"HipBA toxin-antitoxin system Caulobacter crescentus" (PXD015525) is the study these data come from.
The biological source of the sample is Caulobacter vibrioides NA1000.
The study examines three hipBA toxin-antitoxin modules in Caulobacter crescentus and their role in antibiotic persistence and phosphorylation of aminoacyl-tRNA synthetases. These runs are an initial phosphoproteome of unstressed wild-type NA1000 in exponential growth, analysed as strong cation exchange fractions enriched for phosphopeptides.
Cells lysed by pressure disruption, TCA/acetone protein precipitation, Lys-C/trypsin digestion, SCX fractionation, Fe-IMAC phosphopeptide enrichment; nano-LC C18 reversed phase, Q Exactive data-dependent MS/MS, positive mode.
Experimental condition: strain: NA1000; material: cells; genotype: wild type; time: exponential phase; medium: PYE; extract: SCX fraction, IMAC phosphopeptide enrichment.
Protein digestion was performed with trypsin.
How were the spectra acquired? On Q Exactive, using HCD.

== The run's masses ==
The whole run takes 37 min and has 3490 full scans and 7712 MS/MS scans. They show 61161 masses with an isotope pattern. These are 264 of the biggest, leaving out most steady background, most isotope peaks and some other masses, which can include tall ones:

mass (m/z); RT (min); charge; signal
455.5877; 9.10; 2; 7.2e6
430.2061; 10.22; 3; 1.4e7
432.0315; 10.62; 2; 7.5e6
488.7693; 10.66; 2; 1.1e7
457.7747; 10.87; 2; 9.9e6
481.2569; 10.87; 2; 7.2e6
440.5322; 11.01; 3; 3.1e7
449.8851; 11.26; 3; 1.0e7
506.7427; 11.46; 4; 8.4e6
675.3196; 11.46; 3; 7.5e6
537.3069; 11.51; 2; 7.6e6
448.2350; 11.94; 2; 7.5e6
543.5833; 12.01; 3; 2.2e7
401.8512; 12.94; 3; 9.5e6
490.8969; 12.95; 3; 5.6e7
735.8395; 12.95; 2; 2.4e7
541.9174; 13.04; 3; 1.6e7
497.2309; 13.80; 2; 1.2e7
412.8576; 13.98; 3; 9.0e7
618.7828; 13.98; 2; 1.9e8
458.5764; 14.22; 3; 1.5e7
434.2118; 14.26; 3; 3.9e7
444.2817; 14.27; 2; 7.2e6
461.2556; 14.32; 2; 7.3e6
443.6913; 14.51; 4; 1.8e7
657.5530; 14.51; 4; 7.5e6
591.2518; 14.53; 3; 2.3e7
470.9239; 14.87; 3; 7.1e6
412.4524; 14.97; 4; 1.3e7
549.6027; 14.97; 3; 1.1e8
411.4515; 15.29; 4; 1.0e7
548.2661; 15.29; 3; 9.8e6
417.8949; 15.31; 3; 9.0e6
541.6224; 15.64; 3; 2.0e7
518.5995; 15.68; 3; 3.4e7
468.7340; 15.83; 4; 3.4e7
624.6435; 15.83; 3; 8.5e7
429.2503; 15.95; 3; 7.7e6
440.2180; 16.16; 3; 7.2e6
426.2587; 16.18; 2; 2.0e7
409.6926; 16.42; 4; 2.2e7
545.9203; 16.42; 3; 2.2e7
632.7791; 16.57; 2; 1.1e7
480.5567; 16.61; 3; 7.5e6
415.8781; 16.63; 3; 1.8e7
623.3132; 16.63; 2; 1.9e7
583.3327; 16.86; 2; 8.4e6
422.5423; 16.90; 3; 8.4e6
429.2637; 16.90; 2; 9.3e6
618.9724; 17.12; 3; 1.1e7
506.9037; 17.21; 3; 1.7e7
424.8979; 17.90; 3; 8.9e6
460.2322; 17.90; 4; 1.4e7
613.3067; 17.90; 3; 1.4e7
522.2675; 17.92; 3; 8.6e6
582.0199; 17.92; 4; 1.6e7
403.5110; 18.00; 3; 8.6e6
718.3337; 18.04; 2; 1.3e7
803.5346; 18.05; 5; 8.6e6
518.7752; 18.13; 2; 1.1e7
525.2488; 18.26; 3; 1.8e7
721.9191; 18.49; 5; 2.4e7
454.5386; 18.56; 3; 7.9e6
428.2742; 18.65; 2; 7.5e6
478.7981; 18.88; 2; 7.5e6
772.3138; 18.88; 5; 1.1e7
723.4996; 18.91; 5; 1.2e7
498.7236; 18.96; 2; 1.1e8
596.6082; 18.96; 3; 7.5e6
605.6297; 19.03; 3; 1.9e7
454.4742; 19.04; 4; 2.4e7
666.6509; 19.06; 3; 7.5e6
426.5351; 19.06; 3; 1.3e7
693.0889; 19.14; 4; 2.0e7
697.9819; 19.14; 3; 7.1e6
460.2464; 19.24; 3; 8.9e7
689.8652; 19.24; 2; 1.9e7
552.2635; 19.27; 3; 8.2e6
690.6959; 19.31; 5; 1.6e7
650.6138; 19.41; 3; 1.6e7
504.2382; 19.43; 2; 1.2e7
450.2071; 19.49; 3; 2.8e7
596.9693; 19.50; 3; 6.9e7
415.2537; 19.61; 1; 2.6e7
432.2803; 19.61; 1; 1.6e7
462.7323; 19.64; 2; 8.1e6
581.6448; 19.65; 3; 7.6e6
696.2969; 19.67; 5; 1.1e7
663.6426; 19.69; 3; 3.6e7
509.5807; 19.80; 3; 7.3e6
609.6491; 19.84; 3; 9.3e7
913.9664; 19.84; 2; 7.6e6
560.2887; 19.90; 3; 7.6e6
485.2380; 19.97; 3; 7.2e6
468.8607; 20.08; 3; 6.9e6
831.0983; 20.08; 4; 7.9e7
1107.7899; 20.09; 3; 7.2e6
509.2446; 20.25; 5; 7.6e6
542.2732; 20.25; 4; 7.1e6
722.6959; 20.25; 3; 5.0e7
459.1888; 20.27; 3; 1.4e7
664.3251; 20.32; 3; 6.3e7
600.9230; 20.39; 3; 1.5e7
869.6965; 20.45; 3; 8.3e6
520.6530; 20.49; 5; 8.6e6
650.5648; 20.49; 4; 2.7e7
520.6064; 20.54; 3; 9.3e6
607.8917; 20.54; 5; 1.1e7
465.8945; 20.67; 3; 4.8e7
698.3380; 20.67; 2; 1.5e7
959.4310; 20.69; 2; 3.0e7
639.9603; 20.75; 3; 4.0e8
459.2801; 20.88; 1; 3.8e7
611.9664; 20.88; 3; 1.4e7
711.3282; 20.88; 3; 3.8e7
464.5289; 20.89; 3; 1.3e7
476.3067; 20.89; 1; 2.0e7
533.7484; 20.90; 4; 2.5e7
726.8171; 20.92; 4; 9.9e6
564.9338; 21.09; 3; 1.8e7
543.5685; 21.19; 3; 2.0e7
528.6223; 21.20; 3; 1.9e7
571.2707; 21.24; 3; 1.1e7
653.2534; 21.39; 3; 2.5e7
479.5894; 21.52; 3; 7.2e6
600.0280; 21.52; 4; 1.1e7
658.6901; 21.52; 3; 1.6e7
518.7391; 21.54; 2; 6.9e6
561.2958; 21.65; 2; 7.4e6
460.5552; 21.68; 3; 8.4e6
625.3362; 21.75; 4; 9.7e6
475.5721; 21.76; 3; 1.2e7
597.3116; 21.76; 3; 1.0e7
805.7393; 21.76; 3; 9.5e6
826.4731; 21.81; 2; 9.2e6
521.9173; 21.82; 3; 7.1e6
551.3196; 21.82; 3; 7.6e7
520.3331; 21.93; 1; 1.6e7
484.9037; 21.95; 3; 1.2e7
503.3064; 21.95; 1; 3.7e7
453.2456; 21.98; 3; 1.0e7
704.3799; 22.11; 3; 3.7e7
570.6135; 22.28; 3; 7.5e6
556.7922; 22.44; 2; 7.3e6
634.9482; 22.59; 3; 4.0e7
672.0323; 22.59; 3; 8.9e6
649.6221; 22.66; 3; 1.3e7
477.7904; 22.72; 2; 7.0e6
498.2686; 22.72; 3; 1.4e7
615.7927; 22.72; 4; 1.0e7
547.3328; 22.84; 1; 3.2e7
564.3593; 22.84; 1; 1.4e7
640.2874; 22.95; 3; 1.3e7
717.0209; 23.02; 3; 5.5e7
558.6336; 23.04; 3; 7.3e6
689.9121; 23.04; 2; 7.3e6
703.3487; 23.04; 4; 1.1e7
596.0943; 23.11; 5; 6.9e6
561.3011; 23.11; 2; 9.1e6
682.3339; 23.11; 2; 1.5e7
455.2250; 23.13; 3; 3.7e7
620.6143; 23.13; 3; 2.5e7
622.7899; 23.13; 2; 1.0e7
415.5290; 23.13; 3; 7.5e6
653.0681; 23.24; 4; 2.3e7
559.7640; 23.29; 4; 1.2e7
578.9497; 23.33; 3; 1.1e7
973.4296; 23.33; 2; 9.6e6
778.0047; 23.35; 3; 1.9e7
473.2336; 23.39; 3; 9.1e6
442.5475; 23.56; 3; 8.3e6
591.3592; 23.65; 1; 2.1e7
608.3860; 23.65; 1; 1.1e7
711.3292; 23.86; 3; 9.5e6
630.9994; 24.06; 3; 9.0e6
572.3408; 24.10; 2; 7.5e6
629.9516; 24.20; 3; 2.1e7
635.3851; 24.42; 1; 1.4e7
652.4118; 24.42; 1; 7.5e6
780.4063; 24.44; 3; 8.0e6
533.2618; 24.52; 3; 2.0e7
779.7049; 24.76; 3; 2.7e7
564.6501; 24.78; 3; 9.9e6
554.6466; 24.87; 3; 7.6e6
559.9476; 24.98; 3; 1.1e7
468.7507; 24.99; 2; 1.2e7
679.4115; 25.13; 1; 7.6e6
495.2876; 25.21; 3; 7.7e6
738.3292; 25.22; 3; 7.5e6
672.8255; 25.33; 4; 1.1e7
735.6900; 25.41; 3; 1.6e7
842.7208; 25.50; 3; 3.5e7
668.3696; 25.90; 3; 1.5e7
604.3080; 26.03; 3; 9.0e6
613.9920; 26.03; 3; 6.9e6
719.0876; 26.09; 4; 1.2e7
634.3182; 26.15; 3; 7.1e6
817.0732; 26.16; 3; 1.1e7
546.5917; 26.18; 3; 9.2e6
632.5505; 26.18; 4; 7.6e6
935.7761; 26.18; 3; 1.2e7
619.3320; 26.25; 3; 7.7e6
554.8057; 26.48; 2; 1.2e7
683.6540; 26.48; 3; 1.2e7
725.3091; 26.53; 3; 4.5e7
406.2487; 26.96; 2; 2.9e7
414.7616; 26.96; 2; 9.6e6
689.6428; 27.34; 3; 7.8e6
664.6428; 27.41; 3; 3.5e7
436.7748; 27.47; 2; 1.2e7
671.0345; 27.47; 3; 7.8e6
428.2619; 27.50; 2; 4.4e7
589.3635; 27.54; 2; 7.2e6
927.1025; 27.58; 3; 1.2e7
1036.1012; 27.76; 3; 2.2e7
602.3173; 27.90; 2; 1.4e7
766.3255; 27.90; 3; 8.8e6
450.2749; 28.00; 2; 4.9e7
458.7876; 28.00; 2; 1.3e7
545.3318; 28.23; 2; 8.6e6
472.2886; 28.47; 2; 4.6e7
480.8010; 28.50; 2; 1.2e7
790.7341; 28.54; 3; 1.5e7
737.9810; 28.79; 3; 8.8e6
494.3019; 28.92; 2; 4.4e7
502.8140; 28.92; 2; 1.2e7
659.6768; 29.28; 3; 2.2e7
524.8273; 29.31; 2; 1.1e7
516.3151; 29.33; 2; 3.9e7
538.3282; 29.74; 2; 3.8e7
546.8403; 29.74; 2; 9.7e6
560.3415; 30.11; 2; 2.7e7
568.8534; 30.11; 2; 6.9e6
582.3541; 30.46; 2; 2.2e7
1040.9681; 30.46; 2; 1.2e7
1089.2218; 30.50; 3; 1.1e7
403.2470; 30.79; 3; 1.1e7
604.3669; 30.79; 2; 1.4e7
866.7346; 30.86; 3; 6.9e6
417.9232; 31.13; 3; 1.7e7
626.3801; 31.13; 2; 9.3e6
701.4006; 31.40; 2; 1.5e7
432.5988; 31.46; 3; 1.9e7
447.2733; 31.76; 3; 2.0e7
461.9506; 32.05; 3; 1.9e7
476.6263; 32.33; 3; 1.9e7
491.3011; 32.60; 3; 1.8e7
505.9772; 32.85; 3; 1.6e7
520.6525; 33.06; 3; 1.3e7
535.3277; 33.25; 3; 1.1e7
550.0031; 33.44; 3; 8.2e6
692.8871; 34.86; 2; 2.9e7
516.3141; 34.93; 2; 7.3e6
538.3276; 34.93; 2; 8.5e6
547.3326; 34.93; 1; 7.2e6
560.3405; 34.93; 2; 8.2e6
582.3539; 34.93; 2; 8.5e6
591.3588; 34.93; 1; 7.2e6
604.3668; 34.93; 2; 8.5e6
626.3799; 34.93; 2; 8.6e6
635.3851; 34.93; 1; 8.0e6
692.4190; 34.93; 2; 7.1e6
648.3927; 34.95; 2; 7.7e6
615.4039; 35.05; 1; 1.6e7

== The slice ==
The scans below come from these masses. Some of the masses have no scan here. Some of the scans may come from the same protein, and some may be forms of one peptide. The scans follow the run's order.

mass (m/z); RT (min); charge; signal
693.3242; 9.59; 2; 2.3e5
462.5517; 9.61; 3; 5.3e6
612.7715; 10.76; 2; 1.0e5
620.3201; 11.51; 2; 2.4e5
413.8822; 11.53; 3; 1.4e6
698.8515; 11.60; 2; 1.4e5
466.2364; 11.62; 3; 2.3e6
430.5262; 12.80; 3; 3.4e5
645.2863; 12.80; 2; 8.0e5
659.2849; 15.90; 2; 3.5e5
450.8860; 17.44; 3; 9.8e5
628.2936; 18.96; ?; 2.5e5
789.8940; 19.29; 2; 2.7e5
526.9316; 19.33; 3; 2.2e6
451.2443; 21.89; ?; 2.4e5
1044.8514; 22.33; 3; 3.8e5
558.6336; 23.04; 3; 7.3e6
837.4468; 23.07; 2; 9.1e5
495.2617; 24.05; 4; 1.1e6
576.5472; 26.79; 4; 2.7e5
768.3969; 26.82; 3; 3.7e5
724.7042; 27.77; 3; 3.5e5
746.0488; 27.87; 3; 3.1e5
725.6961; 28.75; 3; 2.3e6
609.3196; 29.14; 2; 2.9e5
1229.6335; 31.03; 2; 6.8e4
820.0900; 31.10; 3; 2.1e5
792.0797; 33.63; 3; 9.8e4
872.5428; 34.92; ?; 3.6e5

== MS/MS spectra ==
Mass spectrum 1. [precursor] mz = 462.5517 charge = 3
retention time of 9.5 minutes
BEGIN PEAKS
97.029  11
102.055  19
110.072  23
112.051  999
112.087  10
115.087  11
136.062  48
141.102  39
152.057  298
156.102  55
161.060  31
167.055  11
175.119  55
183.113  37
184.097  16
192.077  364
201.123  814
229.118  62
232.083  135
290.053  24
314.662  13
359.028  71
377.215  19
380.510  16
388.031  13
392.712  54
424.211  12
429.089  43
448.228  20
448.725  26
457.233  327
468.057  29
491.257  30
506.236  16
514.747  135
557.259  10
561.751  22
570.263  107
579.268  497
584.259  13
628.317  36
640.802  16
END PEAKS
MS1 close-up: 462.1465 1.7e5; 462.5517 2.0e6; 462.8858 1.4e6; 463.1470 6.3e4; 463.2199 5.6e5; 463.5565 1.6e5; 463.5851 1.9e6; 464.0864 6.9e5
Top candidate: DIEDERHNTTR
Reliability: confident, 99%
Assigned peaks:
| m/z | ion |
|---|---|
| 102.055 | E immonium |
| 110.072 | H immonium |
| 112.087 | R-NH3 immonium |
| 175.119 | y1 |
| 201.123 | a2 |
| 229.118 | b2 |
| 314.662 | y5++ |
| 377.215 | y3 |
| 392.712 | y6++ |
| 424.211 | y10+++ |
| 448.228 | y7-H2O++ |
| 448.725 | y7-NH3++ |
| 457.233 | y7++ |
| 491.257 | y4 |
| 506.236 | y8-NH3++ |
| 514.747 | y8++ |
| 570.263 | y9-H2O++ |
| 579.268 | y9++ |
| 628.317 | y5 |

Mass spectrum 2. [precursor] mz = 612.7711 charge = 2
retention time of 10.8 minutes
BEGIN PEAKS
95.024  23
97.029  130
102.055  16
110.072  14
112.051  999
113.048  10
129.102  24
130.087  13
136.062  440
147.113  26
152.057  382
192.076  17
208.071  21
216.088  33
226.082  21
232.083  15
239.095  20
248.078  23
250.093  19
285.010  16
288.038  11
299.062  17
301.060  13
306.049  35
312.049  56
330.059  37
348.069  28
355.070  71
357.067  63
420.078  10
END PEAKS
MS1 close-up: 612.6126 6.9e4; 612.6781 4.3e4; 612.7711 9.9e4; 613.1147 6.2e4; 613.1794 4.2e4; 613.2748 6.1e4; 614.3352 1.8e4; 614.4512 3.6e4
Top candidate: RSMAMNEEEK
Reliability: tentative, 60%
Assigned peaks:
| m/z | ion |
|---|---|
| 102.055 | E immonium |
| 129.102 | y1-H2O |
| 130.087 | y1-NH3 |
| 147.113 | y1 |

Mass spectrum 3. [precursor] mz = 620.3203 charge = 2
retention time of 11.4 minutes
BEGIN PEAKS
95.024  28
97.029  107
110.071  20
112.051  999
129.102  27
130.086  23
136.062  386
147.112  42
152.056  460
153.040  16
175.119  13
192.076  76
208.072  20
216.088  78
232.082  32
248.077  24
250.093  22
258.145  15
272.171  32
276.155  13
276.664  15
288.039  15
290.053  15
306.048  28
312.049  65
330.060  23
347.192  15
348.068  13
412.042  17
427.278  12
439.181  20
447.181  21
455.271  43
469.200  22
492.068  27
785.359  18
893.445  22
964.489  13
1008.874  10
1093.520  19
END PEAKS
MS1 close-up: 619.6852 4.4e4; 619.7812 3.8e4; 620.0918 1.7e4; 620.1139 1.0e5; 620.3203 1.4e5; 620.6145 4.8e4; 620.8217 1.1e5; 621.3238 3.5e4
Top candidate: ARGGLPPEDAEK
Reliability: fairly confident, 90%
Assigned peaks:
| m/z | ion |
|---|---|
| 129.102 | y1-H2O |
| 130.086 | y1-NH3 |
| 147.112 | y1 |
| 258.145 | y2-H2O |
| 276.155 | y2 |
| 276.664 | b6++ |
| 347.192 | y3 |
| 427.278 | a5 |
| 455.271 | b5 |
| 785.359 | y7 |
| 893.445 | b9 |
| 964.489 | b10 |
| 1093.520 | b11 |

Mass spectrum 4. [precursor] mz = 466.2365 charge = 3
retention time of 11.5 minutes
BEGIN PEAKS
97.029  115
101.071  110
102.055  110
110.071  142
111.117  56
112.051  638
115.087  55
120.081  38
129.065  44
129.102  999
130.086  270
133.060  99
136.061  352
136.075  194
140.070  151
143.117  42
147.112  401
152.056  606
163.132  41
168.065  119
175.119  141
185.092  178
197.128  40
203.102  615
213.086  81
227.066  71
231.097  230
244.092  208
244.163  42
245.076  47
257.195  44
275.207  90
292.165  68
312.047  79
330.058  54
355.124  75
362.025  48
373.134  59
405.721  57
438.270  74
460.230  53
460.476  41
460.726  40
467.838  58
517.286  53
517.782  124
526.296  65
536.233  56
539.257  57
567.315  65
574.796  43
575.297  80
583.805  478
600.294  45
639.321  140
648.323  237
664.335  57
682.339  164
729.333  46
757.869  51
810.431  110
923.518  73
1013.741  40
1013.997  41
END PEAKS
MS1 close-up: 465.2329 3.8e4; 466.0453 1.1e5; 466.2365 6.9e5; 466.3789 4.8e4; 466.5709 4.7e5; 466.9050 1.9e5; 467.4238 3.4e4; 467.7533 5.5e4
Top candidate: TEDQLKDEYKK
Reliability: confident, 99%
Assigned peaks:
| m/z | ion |
|---|---|
| 101.071 | Q immonium |
| 102.055 | E immonium |
| 129.102 | y1-H2O |
| 130.086 | y1-NH3 |
| 136.075 | Y immonium |
| 147.112 | y1 |
| 203.102 | a2 |
| 213.086 | b2-H2O |
| 227.066 | int ED-H2O |
| 231.097 | b2 |
| 244.092 | int DQ |
| 245.076 | int ED |
| 257.195 | y2-H2O |
| 275.207 | y2 |
| 292.165 | int YK |
| 355.124 | int EDQ-H2O |
| 373.134 | int EDQ |
| 405.721 | y6++ |
| 438.270 | y3 |
| 460.230 | prec-H2O+++ |
| 517.286 | y8-H2O++ |
| 517.782 | y8-NH3++ |
| 526.296 | y8++ |
| 536.233 | int KDEY |
| 567.315 | y4 |
| 574.796 | y9-H2O++ |
| 575.297 | y9-NH3++ |
| 583.805 | y9++ |
| 639.321 | y10-H2O++ |
| 648.323 | y10++ |
| 664.335 | y5-H2O |
| 682.339 | y5 |
| 810.431 | y6 |
| 923.518 | y7 |

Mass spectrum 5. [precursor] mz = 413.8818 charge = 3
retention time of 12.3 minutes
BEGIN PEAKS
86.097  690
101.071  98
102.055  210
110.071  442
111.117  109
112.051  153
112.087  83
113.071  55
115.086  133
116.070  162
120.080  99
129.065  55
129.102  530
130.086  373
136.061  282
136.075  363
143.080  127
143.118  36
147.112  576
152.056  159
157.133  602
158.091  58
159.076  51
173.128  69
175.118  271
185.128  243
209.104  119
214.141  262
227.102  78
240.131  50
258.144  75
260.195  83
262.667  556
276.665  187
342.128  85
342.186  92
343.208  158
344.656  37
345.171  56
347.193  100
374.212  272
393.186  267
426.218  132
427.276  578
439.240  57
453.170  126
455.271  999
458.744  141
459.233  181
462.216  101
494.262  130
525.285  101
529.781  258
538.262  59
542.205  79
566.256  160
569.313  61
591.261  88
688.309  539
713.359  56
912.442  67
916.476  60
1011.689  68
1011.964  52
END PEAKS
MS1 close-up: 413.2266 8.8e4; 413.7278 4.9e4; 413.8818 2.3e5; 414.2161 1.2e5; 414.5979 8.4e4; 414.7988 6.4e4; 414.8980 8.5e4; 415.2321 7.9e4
The same neutral mass as scan 3, at another charge. Recurring here: scan 3's b5, b6++, y1 and y3.
Top candidate: ARGGLPPEDAEK
Reliability: confident, 99%
Assigned peaks:
| m/z | ion |
|---|---|
| 86.097 | L/I immonium |
| 102.055 | E immonium |
| 112.087 | R-NH3 immonium |
| 129.102 | y1-H2O |
| 130.086 | y1-NH3 |
| 147.112 | y1 |
| 258.144 | y2-H2O |
| 276.665 | b6++ |
| 342.128 | int PED |
| 342.186 | b4 |
| 344.656 | y6++ |
| 347.193 | y3 |
| 393.186 | y7++ |
| 427.276 | a5 |
| 455.271 | b5 |
| 462.216 | y4 |
| 538.262 | b11-H2O++ |
| 542.205 | int PEDAE |
| 591.261 | y5 |
| 688.309 | y6 |

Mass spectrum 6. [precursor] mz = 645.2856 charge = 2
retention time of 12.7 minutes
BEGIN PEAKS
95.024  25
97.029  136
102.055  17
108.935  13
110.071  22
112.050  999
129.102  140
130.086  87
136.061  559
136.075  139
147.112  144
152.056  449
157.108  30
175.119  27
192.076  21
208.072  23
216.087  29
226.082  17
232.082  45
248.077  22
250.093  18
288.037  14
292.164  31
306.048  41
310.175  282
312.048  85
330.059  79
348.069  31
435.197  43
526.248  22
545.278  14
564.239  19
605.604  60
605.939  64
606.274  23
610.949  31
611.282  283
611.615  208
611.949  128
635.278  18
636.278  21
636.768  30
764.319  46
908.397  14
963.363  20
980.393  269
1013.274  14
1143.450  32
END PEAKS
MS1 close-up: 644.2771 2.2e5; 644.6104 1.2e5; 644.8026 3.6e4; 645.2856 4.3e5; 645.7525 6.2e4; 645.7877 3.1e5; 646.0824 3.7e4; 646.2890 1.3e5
Top candidate: RYDEAETDYK
Reliability: confident, 99%
Assigned peaks:
| m/z | ion |
|---|---|
| 102.055 | E immonium |
| 129.102 | y1-H2O |
| 130.086 | y1-NH3 |
| 136.075 | Y immonium |
| 147.112 | y1 |
| 292.164 | y2-H2O |
| 310.175 | y2 |
| 435.197 | b3 |
| 526.248 | y4 |
| 564.239 | b4 |
| 635.278 | b5 |
| 636.278 | prec-H2O++ |
| 636.768 | prec-NH3++ |
| 764.319 | b6 |
| 963.363 | b8-NH3 |
| 980.393 | b8 |
| 1143.450 | b9 |

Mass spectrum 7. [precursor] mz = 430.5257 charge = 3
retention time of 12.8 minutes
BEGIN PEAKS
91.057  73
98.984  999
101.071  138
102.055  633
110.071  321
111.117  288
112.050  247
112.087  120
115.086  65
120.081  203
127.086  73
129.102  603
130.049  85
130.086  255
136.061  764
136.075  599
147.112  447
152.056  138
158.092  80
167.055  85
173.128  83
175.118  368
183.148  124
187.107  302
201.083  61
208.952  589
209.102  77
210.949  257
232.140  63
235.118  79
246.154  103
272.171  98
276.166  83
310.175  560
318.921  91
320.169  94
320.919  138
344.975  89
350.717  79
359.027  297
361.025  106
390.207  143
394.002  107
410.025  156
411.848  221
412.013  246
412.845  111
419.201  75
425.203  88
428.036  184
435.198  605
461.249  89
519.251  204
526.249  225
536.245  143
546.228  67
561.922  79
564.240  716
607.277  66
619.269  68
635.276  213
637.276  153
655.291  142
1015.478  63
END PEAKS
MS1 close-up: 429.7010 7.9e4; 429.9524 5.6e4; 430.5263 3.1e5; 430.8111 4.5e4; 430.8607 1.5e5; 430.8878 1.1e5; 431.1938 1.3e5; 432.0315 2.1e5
The same neutral mass as scan 6, in a different charge state and at about the same time. Shared peaks include scan 6's b3, b4, b5, y1, y2 and y4.
Top candidate: RYDEAETDYK
Reliability: confident, 99%
Assigned peaks:
| m/z | ion |
|---|---|
| 102.055 | E immonium |
| 112.087 | R-NH3 immonium |
| 129.102 | y1-H2O |
| 130.086 | y1-NH3 |
| 136.075 | Y immonium |
| 147.112 | y1 |
| 310.175 | y2 |
| 320.169 | b2 |
| 425.203 | y3 |
| 435.198 | b3 |
| 526.249 | y4 |
| 536.245 | a4 |
| 546.228 | b4-H2O |
| 564.240 | b4 |
| 607.277 | a5 |
| 635.276 | b5 |
| 637.276 | y5-H2O |
| 655.291 | y5 |

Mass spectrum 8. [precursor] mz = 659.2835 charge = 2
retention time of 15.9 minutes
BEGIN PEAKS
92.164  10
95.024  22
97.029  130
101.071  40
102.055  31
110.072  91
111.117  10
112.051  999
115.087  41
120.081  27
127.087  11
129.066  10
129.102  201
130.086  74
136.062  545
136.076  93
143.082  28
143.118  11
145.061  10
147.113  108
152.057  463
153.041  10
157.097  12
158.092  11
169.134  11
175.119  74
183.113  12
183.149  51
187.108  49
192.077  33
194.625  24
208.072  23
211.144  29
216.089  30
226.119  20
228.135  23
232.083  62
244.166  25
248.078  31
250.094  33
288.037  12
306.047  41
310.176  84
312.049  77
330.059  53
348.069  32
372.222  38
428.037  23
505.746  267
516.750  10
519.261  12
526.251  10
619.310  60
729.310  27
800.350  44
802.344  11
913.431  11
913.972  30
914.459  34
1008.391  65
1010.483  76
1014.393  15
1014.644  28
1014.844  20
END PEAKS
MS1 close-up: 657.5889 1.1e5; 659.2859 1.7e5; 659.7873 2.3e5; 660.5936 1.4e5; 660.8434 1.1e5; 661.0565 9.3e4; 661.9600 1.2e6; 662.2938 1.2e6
Top candidate: no reliable match

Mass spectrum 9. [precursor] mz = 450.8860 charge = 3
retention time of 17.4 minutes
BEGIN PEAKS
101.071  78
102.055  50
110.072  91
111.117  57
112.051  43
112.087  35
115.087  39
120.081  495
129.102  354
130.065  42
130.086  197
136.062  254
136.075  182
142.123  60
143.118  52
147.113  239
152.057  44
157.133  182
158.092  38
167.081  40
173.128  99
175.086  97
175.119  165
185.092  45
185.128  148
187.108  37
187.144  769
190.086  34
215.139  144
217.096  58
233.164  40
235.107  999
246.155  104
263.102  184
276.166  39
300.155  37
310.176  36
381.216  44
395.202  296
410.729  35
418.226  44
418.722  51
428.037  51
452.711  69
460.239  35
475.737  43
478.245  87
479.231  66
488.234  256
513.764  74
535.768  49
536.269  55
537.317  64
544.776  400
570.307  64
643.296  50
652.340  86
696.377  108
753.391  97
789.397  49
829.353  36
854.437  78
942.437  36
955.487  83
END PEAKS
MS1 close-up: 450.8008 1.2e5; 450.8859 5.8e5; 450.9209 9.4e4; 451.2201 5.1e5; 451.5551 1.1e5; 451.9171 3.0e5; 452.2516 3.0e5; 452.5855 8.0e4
Top candidate: DFLADHRDAYK
Reliability: confident, 99%
Assigned peaks:
| m/z | ion |
|---|---|
| 110.072 | H immonium |
| 112.087 | R-NH3 immonium |
| 120.081 | F immonium |
| 129.102 | y1-H2O |
| 130.086 | y1-NH3 |
| 136.075 | Y immonium |
| 147.113 | y1 |
| 157.133 | int LA-CO |
| 185.128 | int LA |
| 235.107 | a2 |
| 263.102 | b2 |
| 300.155 | int LAD |
| 310.176 | y2 |
| 381.216 | y3 |
| 395.202 | y6++ |
| 452.711 | y7++ |
| 479.231 | y8-H2O++ |
| 488.234 | y8++ |
| 535.768 | y9-H2O++ |
| 536.269 | y9-NH3++ |
| 544.776 | y9++ |
| 652.340 | y5 |
| 789.397 | y6 |

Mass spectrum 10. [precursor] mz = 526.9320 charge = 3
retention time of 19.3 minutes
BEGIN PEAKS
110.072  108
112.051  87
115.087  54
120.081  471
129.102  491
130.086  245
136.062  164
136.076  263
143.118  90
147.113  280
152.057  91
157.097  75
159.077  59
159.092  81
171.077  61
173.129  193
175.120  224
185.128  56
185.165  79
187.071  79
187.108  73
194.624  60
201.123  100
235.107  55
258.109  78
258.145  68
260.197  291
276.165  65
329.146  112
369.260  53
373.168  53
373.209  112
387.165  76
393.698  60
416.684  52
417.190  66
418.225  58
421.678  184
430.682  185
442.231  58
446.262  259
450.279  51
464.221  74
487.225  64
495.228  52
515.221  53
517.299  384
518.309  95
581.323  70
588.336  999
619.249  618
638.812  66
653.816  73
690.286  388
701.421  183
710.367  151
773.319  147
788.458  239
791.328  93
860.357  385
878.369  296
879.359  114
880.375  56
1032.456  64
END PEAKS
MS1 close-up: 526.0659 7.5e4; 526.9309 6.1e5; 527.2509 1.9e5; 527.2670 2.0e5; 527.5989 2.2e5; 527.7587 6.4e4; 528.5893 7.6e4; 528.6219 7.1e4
Top candidate: REMSDATSIAAGELK
Reliability: confident, 99%
Assigned peaks:
| m/z | ion |
|---|---|
| 129.102 | y1-H2O |
| 130.086 | y1-NH3 |
| 147.113 | y1 |
| 159.077 | int DA-CO |
| 173.129 | int SI-CO |
| 185.128 | int IA |
| 187.071 | int DA |
| 201.123 | int SI |
| 258.109 | int AGE |
| 260.197 | y2 |
| 329.146 | int AAGE |
| 373.209 | int ATSI |
| 387.165 | b7-H2O++ |
| 417.190 | b3 |
| 430.682 | b8-H2O++ |
| 446.262 | y4 |
| 487.225 | b9-H2O++ |
| 517.299 | y5 |
| 588.336 | y6 |
| 619.249 | b5 |
| 638.812 | y13-NH3++ |
| 690.286 | b6 |
| 701.421 | y7 |
| 773.319 | b7-H2O |
| 788.458 | y8 |
| 791.328 | b7 |
| 860.357 | b8-H2O |
| 878.369 | b8 |

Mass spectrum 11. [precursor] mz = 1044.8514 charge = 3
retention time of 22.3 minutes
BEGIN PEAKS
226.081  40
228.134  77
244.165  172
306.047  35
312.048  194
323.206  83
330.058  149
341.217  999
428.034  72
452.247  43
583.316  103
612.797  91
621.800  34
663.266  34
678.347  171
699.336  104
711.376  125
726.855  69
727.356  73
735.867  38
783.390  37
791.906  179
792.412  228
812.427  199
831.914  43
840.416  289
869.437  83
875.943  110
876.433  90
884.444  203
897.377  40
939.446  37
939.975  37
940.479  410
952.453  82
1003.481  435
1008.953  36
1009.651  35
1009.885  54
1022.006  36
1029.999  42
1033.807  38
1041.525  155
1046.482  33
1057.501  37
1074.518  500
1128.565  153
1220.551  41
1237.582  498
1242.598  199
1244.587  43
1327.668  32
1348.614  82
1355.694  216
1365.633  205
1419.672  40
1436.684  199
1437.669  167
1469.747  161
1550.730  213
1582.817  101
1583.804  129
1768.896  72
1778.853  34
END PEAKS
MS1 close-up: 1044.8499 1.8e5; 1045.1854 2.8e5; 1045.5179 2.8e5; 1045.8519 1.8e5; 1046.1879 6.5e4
Top candidate: AGVAERDIQTSNLNLNAQYAYEQNQPPK
Reliability: fairly confident, 90%
Not ruled out: AGIADRDIQTSNLNLNAQYAYEQNQPPK (doubtful, 5%)
Assigned peaks, taking the likeliest candidate:
| m/z | ion |
|---|---|
| 228.134 | b3 |
| 244.165 | y2 |
| 323.206 | y3-H2O |
| 341.217 | y3 |
| 452.247 | y4-NH3 |
| 583.316 | y5 |
| 612.797 | b12-H2O++ |
| 621.800 | b12++ |
| 678.347 | b13++ |
| 699.336 | b7 |
| 711.376 | y6 |
| 726.855 | b14-NH3++ |
| 727.356 | b14-NH3++ isotope |
| 783.390 | b15-NH3++ |
| 791.906 | b15++ |
| 792.412 | b15++ isotope |
| 812.427 | b8 |
| 840.416 | y7 |
| 875.943 | b17-NH3++ |
| 884.444 | b17++ |
| 939.975 | b18-NH3++ |
| 940.479 | b9 |
| 1003.481 | y8 |
| 1029.999 | b19++ |
| 1041.525 | b10 |
| 1057.501 | y9-NH3 |
| 1074.518 | y9 |
| 1128.565 | b11 |
| 1220.551 | y10-NH3 |
| 1237.582 | y10 |
| 1242.598 | b12 |
| 1348.614 | y11-NH3 |
| 1355.694 | b13 |
| 1365.633 | y11 |
| 1419.672 | y12-NH3 |
| 1436.684 | y12 |
| 1469.747 | b14 |
| 1550.730 | y13 |
| 1582.817 | b15 |

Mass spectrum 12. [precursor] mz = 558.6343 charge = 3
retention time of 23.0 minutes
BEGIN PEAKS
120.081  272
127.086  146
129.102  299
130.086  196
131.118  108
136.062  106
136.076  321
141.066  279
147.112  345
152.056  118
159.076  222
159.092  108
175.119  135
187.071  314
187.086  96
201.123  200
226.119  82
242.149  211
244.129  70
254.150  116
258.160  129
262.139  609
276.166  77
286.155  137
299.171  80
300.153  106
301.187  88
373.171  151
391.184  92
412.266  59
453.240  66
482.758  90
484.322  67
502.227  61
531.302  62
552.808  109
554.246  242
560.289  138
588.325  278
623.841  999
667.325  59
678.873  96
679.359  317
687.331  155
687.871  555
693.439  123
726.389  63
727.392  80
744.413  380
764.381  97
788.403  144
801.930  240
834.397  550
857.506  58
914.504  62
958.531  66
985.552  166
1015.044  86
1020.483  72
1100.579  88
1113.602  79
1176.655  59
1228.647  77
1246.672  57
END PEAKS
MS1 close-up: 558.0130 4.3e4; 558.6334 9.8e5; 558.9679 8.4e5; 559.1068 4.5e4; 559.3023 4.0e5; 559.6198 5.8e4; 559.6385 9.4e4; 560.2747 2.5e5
Top candidate: ADLQAALRAPIYEDK
Reliability: confident, 99%
Assigned peaks:
| m/z | ion |
|---|---|
| 129.102 | y1-H2O |
| 130.086 | y1-NH3 |
| 136.076 | Y immonium |
| 147.112 | y1 |
| 159.076 | a2 |
| 187.071 | b2 |
| 187.086 | y3-H2O++ |
| 242.149 | int LQ |
| 244.129 | y2-H2O |
| 262.139 | y2 |
| 300.153 | b3 |
| 373.171 | y3-H2O |
| 391.184 | y3 |
| 412.266 | int AALR |
| 552.808 | y9++ |
| 554.246 | y4 |
| 588.325 | y10++ |
| 623.841 | y11++ |
| 667.325 | y5 |
| 678.873 | y12-H2O++ |
| 679.359 | y12-NH3++ |
| 687.871 | y12++ |
| 744.413 | y13++ |
| 764.381 | y6 |
| 801.930 | y14++ |
| 1228.647 | y11-H2O |
| 1246.672 | y11 |

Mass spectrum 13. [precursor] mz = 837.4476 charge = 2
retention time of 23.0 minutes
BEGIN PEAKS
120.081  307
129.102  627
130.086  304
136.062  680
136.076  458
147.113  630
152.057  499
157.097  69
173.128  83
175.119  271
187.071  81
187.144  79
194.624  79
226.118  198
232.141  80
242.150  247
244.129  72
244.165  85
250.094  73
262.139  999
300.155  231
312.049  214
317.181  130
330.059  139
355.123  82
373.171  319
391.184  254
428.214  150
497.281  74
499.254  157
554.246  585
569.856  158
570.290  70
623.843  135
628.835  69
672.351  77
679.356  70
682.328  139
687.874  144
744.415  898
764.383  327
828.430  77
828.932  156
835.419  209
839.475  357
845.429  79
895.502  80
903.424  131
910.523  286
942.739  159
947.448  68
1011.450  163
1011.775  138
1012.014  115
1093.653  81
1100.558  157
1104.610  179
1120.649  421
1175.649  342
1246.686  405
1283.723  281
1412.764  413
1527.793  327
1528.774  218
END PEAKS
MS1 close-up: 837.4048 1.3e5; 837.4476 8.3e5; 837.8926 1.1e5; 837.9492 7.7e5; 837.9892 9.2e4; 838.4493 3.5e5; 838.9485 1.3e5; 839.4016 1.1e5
The same neutral mass as scan 12, in a different charge state and at about the same time. Shared peaks include that scan's y2, y3, y4, y6, y11, y11++, y12++ and y13++.
Top candidate: ADLQAALRAPIYEDK
Reliability: confident, 99%
Assigned peaks:
| m/z | ion |
|---|---|
| 129.102 | y1-H2O |
| 130.086 | y1-NH3 |
| 136.076 | Y immonium |
| 147.113 | y1 |
| 187.071 | b2 |
| 242.150 | int LQ |
| 244.129 | y2-H2O |
| 262.139 | y2 |
| 300.155 | b3 |
| 373.171 | y3-H2O |
| 391.184 | y3 |
| 428.214 | b4 |
| 499.254 | b5 |
| 554.246 | y4 |
| 570.290 | b6 |
| 623.843 | y11++ |
| 679.356 | y12-NH3++ |
| 687.874 | y12++ |
| 744.415 | y13++ |
| 764.383 | y6 |
| 828.932 | prec-NH3++ |
| 835.419 | y7 |
| 839.475 | b8 |
| 910.523 | b9 |
| 1104.610 | y9 |
| 1120.649 | b11 |
| 1175.649 | y10 |
| 1246.686 | y11 |
| 1283.723 | b12 |
| 1412.764 | b13 |
| 1527.793 | b14 |

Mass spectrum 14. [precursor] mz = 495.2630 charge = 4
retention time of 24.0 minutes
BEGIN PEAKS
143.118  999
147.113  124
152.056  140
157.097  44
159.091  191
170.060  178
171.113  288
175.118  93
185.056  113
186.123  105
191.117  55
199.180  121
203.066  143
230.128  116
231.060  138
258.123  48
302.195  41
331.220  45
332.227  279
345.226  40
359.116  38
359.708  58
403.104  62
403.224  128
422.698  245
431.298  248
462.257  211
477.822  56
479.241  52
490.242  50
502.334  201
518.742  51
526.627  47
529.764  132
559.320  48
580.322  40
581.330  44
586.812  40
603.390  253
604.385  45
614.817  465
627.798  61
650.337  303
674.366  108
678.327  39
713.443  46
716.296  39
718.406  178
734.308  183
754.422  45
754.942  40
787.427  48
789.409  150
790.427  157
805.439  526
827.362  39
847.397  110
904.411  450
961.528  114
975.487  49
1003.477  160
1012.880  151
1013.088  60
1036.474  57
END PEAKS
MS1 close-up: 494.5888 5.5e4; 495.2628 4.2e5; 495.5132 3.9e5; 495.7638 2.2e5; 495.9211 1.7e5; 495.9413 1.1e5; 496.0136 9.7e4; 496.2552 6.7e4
Top candidate: GLDDAFREIGVSDTAVGKK
Reliability: confident, 99%
Assigned peaks:
| m/z | ion |
|---|---|
| 143.118 | a2 |
| 147.113 | y1 |
| 157.097 | int GV |
| 171.113 | b2 |
| 185.056 | int SD-H2O |
| 186.123 | int GK |
| 203.066 | int SD |
| 231.060 | int DD |
| 302.195 | y6++ |
| 332.227 | y3 |
| 359.708 | y7++ |
| 403.224 | y8++ |
| 431.298 | y4 |
| 490.242 | int DAFR |
| 502.334 | y5 |
| 526.627 | y15+++ |
| 718.406 | y7 |
| 787.427 | y8-H2O |
| 805.439 | y8 |
| 904.411 | b8 |
| 961.528 | y10 |

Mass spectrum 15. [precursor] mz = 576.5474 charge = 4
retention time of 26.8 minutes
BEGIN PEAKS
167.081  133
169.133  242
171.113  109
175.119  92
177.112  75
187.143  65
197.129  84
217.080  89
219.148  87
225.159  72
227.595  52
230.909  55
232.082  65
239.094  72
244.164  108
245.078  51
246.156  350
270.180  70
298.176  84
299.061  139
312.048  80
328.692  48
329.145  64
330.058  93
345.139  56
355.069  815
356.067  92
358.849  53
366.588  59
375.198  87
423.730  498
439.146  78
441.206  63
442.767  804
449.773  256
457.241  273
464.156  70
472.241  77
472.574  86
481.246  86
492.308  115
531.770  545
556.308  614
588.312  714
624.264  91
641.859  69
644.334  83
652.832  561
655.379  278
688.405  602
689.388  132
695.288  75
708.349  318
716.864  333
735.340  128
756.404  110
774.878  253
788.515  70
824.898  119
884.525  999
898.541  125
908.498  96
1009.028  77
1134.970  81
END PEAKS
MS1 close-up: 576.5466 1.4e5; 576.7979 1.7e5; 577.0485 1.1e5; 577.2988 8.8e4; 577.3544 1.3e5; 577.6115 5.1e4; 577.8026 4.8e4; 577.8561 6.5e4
Top candidate: KNDVVVTDQELTDAIMREAR
Reliability: confident, 99%
Assigned peaks:
| m/z | ion |
|---|---|
| 175.119 | y1 |
| 217.080 | int TD |
| 246.156 | y2 |
| 329.145 | int NDV |
| 345.139 | int TDQ |
| 375.198 | y3 |
| 423.730 | y7++ |
| 457.241 | b4 |
| 472.241 | y8-H2O++ |
| 481.246 | y8++ |
| 531.770 | y9++ |
| 556.308 | b5 |
| 588.312 | y10++ |
| 644.334 | y5-H2O |
| 652.832 | y11++ |
| 655.379 | b6 |
| 708.349 | y12-NH3++ |
| 716.864 | y12++ |
| 824.898 | y14++ |

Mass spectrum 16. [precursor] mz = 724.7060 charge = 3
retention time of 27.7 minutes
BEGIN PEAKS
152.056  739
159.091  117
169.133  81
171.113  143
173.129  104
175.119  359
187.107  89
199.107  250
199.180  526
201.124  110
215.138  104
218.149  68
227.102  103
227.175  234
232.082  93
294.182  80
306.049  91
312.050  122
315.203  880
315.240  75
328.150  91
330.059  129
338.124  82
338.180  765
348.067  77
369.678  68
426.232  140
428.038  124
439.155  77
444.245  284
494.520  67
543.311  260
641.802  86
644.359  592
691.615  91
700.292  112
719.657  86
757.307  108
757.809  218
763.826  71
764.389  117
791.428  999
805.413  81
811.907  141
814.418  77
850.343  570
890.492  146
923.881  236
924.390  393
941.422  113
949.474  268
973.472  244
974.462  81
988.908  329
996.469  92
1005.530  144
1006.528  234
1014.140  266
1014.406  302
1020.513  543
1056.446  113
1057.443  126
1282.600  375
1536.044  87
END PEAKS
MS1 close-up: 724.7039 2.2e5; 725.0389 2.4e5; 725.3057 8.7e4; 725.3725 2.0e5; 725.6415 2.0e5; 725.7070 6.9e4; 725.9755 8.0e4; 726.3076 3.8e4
Top candidate: LLDEGHVGGAAFDVFTVEPAK
Reliability: leaning, 75%
Not ruled out: LLDEGHVGGAAFDVFVTEPAK (doubtful, 25%)
Assigned peaks, taking the likeliest candidate:
| m/z | ion |
|---|---|
| 199.107 | int EP-CO |
| 199.180 | a2 |
| 201.124 | y2-NH3 |
| 218.149 | y2 |
| 227.102 | int EP |
| 227.175 | b2 |
| 315.203 | y3 |
| 426.232 | y4-H2O |
| 439.155 | int DEGH |
| 444.245 | y4 |
| 543.311 | y5 |
| 641.802 | b13++ |
| 644.359 | y6 |
| 764.389 | b7 |
| 791.428 | y7 |
| 814.418 | y16-NH3++ |
| 890.492 | y8 |
| 949.474 | b10 |
| 973.472 | y19++ |
| 1005.530 | y9 |
| 1020.513 | b11 |
| 1282.600 | b13 |

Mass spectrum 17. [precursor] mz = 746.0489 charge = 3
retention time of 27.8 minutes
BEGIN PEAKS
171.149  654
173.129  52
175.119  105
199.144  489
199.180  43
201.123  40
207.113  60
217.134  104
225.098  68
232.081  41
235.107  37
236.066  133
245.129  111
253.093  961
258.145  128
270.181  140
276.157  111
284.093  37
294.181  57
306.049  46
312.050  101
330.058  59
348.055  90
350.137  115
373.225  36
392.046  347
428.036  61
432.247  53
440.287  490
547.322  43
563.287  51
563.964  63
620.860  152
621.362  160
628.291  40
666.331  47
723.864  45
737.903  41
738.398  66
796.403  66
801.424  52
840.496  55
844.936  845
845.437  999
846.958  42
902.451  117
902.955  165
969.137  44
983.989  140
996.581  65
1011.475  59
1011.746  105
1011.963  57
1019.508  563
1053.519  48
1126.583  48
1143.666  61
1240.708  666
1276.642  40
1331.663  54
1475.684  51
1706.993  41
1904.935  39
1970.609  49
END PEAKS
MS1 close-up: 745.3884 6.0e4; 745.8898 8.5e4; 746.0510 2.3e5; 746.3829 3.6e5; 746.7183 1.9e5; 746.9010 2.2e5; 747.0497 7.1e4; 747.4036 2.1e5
Top candidate: VVAYDPFLSPERAVEMGVEK
Reliability: fairly confident, 90%
Assigned peaks:
| m/z | ion |
|---|---|
| 171.149 | a2 |
| 199.144 | b2 |
| 258.145 | y2-H2O |
| 270.181 | b3 |
| 276.157 | y2 |
| 350.137 | int AYD |
| 432.247 | y4 |
| 563.287 | y5 |
| 666.331 | y12++ |
| 796.403 | y14++ |
| 844.936 | y15++ |
| 845.437 | y15++ isotope |
| 902.451 | y16++ |
| 902.955 | b16++ |
| 983.989 | y17++ |
| 1019.508 | y18++ |
| 1331.663 | y12 |

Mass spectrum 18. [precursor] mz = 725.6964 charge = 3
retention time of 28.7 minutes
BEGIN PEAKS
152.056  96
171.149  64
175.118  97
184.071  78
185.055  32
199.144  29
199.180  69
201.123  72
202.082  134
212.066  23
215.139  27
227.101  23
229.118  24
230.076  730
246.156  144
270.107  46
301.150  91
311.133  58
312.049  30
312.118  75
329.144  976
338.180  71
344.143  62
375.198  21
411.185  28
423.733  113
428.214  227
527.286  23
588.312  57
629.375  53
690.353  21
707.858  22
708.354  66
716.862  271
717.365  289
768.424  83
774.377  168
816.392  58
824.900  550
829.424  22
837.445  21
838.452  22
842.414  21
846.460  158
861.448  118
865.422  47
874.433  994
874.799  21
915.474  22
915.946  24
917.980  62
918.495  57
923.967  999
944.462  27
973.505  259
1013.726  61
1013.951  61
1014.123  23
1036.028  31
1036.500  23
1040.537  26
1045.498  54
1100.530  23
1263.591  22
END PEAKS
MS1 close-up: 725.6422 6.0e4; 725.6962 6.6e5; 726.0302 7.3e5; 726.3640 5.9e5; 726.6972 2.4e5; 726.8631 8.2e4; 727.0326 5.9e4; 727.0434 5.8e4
Relative to scan 15, this peptide measures about 128.09 Da lighter. Recurring here: scan 15's y1, y2, y3, y7++, y10++, y12++ and y14++. Shifted by that mass: that scan's b4 to 329.144 (b3 here), b5 to 428.214 (b4 here), b6 to 527.286 (b5 here).
Top candidate: NDVVVTDQELTDAIMREAR
Reliability: confident, 99%
Assigned peaks:
| m/z | ion |
|---|---|
| 171.149 | int VV-CO |
| 175.118 | y1 |
| 199.144 | int VV |
| 201.123 | int VT |
| 202.082 | a2 |
| 212.066 | b2-H2O |
| 215.139 | int LT |
| 230.076 | b2 |
| 246.156 | y2 |
| 301.150 | a3 |
| 311.133 | b3-H2O |
| 312.118 | b3-NH3 |
| 329.144 | b3 |
| 375.198 | y3 |
| 411.185 | b4-NH3 |
| 423.733 | y7++ |
| 428.214 | b4 |
| 527.286 | b5 |
| 588.312 | y10++ |
| 707.858 | y12-H2O++ |
| 708.354 | y12-NH3++ |
| 716.862 | y12++ |
| 717.365 | y12++ isotope |
| 774.377 | y13++ |
| 816.392 | y14-NH3++ |
| 824.900 | y14++ |
| 846.460 | y7 |
| 865.422 | y15-H2O++ |
| 874.433 | y15++ |
| 923.967 | y16++ |
| 944.462 | y8-NH3 |
| 973.505 | y17++ |
| 1045.498 | y9-NH3 |

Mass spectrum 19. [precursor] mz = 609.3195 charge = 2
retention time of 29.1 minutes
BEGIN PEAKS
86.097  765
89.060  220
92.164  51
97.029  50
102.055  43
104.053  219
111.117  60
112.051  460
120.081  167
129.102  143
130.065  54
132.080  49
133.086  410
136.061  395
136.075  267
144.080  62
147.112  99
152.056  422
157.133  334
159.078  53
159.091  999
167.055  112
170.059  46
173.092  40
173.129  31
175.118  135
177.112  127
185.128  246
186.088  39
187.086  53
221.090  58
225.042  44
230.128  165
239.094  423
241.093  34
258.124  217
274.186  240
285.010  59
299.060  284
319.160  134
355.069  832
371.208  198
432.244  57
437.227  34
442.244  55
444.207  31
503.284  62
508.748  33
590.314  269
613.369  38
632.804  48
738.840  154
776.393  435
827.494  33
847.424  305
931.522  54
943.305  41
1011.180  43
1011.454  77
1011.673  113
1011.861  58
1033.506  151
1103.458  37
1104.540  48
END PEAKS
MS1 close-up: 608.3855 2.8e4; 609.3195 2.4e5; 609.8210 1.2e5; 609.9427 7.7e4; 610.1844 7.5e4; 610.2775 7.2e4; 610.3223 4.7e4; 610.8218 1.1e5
Top candidate: IAWAWSALGDK
Reliability: confident, 99%
Assigned peaks:
| m/z | ion |
|---|---|
| 86.097 | L/I immonium |
| 129.102 | y1-H2O |
| 147.112 | y1 |
| 157.133 | a2 |
| 159.091 | W immonium |
| 185.128 | b2 |
| 319.160 | y3 |
| 371.208 | b3 |
| 432.244 | y4 |
| 442.244 | b4 |
| 503.284 | y5 |
| 508.748 | y9-NH3++ |
| 590.314 | y6 |
| 776.393 | y7 |
| 847.424 | y8 |
| 1033.506 | y9 |
| 1104.540 | y10 |

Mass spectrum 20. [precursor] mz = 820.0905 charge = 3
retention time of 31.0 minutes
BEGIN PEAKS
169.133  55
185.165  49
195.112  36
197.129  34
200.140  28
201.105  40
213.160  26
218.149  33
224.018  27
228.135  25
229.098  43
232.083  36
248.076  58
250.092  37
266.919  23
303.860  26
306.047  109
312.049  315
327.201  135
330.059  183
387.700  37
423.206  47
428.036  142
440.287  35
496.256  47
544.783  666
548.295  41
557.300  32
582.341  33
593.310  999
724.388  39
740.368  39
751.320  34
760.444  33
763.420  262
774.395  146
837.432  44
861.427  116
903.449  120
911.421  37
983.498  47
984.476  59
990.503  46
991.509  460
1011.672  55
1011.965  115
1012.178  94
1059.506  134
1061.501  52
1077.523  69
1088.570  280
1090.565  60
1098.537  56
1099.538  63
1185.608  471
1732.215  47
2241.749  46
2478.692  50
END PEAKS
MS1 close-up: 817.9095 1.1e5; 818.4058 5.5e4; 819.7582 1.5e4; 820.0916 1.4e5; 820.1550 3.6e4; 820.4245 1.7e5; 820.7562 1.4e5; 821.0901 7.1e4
Top candidate: LVNLSEGGGYSPVPPPMPVFAMAK
Reliability: fairly confident, 90%
Assigned peaks:
| m/z | ion |
|---|---|
| 169.133 | int PV-CO |
| 185.165 | a2 |
| 195.112 | int PP |
| 197.129 | int PV |
| 200.140 | y2-H2O |
| 201.105 | int PM-CO |
| 213.160 | b2 |
| 218.149 | y2 |
| 228.135 | int NL |
| 229.098 | int PM |
| 327.201 | b3 |
| 423.206 | int PPPM |
| 440.287 | b4 |
| 496.256 | y9++ |
| 544.783 | y10++ |
| 593.310 | y11++ |
| 763.420 | y7 |
| 990.503 | b10 |
| 991.509 | y9 |
| 1059.506 | b11-H2O |
| 1077.523 | b11 |
| 1088.570 | y10 |
| 1185.608 | y11 |

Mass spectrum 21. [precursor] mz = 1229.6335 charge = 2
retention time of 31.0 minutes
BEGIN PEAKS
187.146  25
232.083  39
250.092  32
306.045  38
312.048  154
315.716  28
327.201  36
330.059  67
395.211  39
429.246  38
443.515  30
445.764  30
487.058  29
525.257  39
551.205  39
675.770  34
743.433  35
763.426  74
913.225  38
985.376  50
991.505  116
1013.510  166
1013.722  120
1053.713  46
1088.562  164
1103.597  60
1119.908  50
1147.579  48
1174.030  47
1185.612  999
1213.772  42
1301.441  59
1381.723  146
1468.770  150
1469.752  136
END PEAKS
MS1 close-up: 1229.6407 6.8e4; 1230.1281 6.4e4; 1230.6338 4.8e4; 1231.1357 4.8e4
Same neutral mass as scan 20, in a different charge state and at about the same time. The peaks in common include scan 20's b3, y7, y9, y10 and y11.
Top candidate: LVNLSEGGGYSPVPPPMPVFAMAK
Reliability: fairly confident, 90%
Assigned peaks:
| m/z | ion |
|---|---|
| 327.201 | b3 |
| 763.426 | y7 |
| 991.505 | y9 |
| 1088.562 | y10 |
| 1185.612 | y11 |
| 1381.723 | y13 |
| 1468.770 | y14 |

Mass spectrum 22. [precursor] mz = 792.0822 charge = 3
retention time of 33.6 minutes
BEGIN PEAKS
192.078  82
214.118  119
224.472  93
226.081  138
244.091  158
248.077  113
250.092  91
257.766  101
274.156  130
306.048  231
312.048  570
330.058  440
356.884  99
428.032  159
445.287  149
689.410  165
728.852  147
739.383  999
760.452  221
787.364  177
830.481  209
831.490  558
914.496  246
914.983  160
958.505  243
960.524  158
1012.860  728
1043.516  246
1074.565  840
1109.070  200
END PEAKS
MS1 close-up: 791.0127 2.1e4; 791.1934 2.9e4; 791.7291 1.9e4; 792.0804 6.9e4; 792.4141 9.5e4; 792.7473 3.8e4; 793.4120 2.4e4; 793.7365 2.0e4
Top candidate: GTPGFSGADLANLVNEAALMAARK
Reliability: fairly confident, 90%
Assigned peaks:
| m/z | ion |
|---|---|
| 244.091 | int GAD |
| 445.287 | y4 |
| 689.410 | y6 |
| 739.383 | y22+++ |
| 760.452 | y7 |
| 831.490 | y8 |
| 914.496 | y18++ |
| 960.524 | y9 |
| 1074.565 | y10 |

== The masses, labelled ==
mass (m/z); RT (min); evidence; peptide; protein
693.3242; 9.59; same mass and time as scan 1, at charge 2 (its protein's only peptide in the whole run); DIEDERHNTTR; prephenate dehydratase (A0A0H3CAK0) (rests on one peptide)
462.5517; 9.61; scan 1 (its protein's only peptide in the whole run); DIEDERHNTTR; prephenate dehydratase (A0A0H3CAK0) (rests on one peptide)
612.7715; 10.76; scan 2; RSMAMNEEEK (uncertain); ftsH, if the peptide is right
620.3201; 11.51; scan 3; ARGGLPPEDAEK; tig
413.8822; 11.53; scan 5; ARGGLPPEDAEK; tig
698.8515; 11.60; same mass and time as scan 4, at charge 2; TEDQLKDEYKK; tig
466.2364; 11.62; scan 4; TEDQLKDEYKK; tig
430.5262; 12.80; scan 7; RYDEAETDYK; Tetratricopeptide repeat family protein (A0A0H3C996)
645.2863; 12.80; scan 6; RYDEAETDYK; Tetratricopeptide repeat family protein (A0A0H3C996)
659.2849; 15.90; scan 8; unlabelled; -
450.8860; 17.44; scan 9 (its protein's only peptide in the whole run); DFLADHRDAYK; Alkyl sulfatase (A0A0H3C9V8) (rests on one peptide)
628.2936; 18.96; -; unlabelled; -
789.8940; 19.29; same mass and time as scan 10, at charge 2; REMSDATSIAAGELK; SIMPL family protein (A0A0H3CAI1)
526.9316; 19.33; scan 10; REMSDATSIAAGELK; SIMPL family protein (A0A0H3CAI1)
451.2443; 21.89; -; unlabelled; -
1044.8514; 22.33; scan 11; AGVAERDIQTSNLNLNAQYAYEQNQPPK; a variant or close relative of SIMPL family protein (A0A0H3CAI1)
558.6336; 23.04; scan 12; ADLQAALRAPIYEDK; tig
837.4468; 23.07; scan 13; ADLQAALRAPIYEDK; tig
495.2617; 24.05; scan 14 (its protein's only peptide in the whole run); GLDDAFREIGVSDTAVGKK; Ubiquinol-cytochrome C reductase chaperone (A0A0H3C9C4) (rests on one peptide)
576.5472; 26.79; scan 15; KNDVVVTDQELTDAIMREAR; tig
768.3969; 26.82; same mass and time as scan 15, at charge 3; KNDVVVTDQELTDAIMREAR; tig
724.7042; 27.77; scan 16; LLDEGHVGGAAFDVFTVEPAK (uncertain); D-3-phosphoglycerate dehydrogenase (A0A0H3CCT7), if the peptide is right
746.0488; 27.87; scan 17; VVAYDPFLSPERAVEMGVEK; D-3-phosphoglycerate dehydrogenase (A0A0H3CCT7)
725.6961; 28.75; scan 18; NDVVVTDQELTDAIMREAR; tig
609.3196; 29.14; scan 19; IAWAWSALGDK; Tetratricopeptide repeat family protein (A0A0H3C996)
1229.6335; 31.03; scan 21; LVNLSEGGGYSPVPPPMPVFAMAK; SIMPL family protein (A0A0H3CAI1)
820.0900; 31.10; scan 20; LVNLSEGGGYSPVPPPMPVFAMAK; SIMPL family protein (A0A0H3CAI1)
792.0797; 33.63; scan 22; GTPGFSGADLANLVNEAALMAARK; ftsH
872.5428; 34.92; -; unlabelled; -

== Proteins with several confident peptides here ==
- Scans 3, 4, 5, 12, 13, 15 and 18: 5 peptides of Trigger factor (tig, B8GX17). These scans cover residues 329-351, 369-388 and 405-419 of its 452 residues.
- Scans 6, 7 and 19: 2 peptides of Tetratricopeptide repeat family protein (CCNA_01396, A0A0H3C996). These scans cover residues 195-204 and 348-358 of its 576 residues.
- Scans 10, 11, 20 and 21: 3 peptides of SIMPL family protein (CCNA_02378, A0A0H3CAI1) or of its close relatives.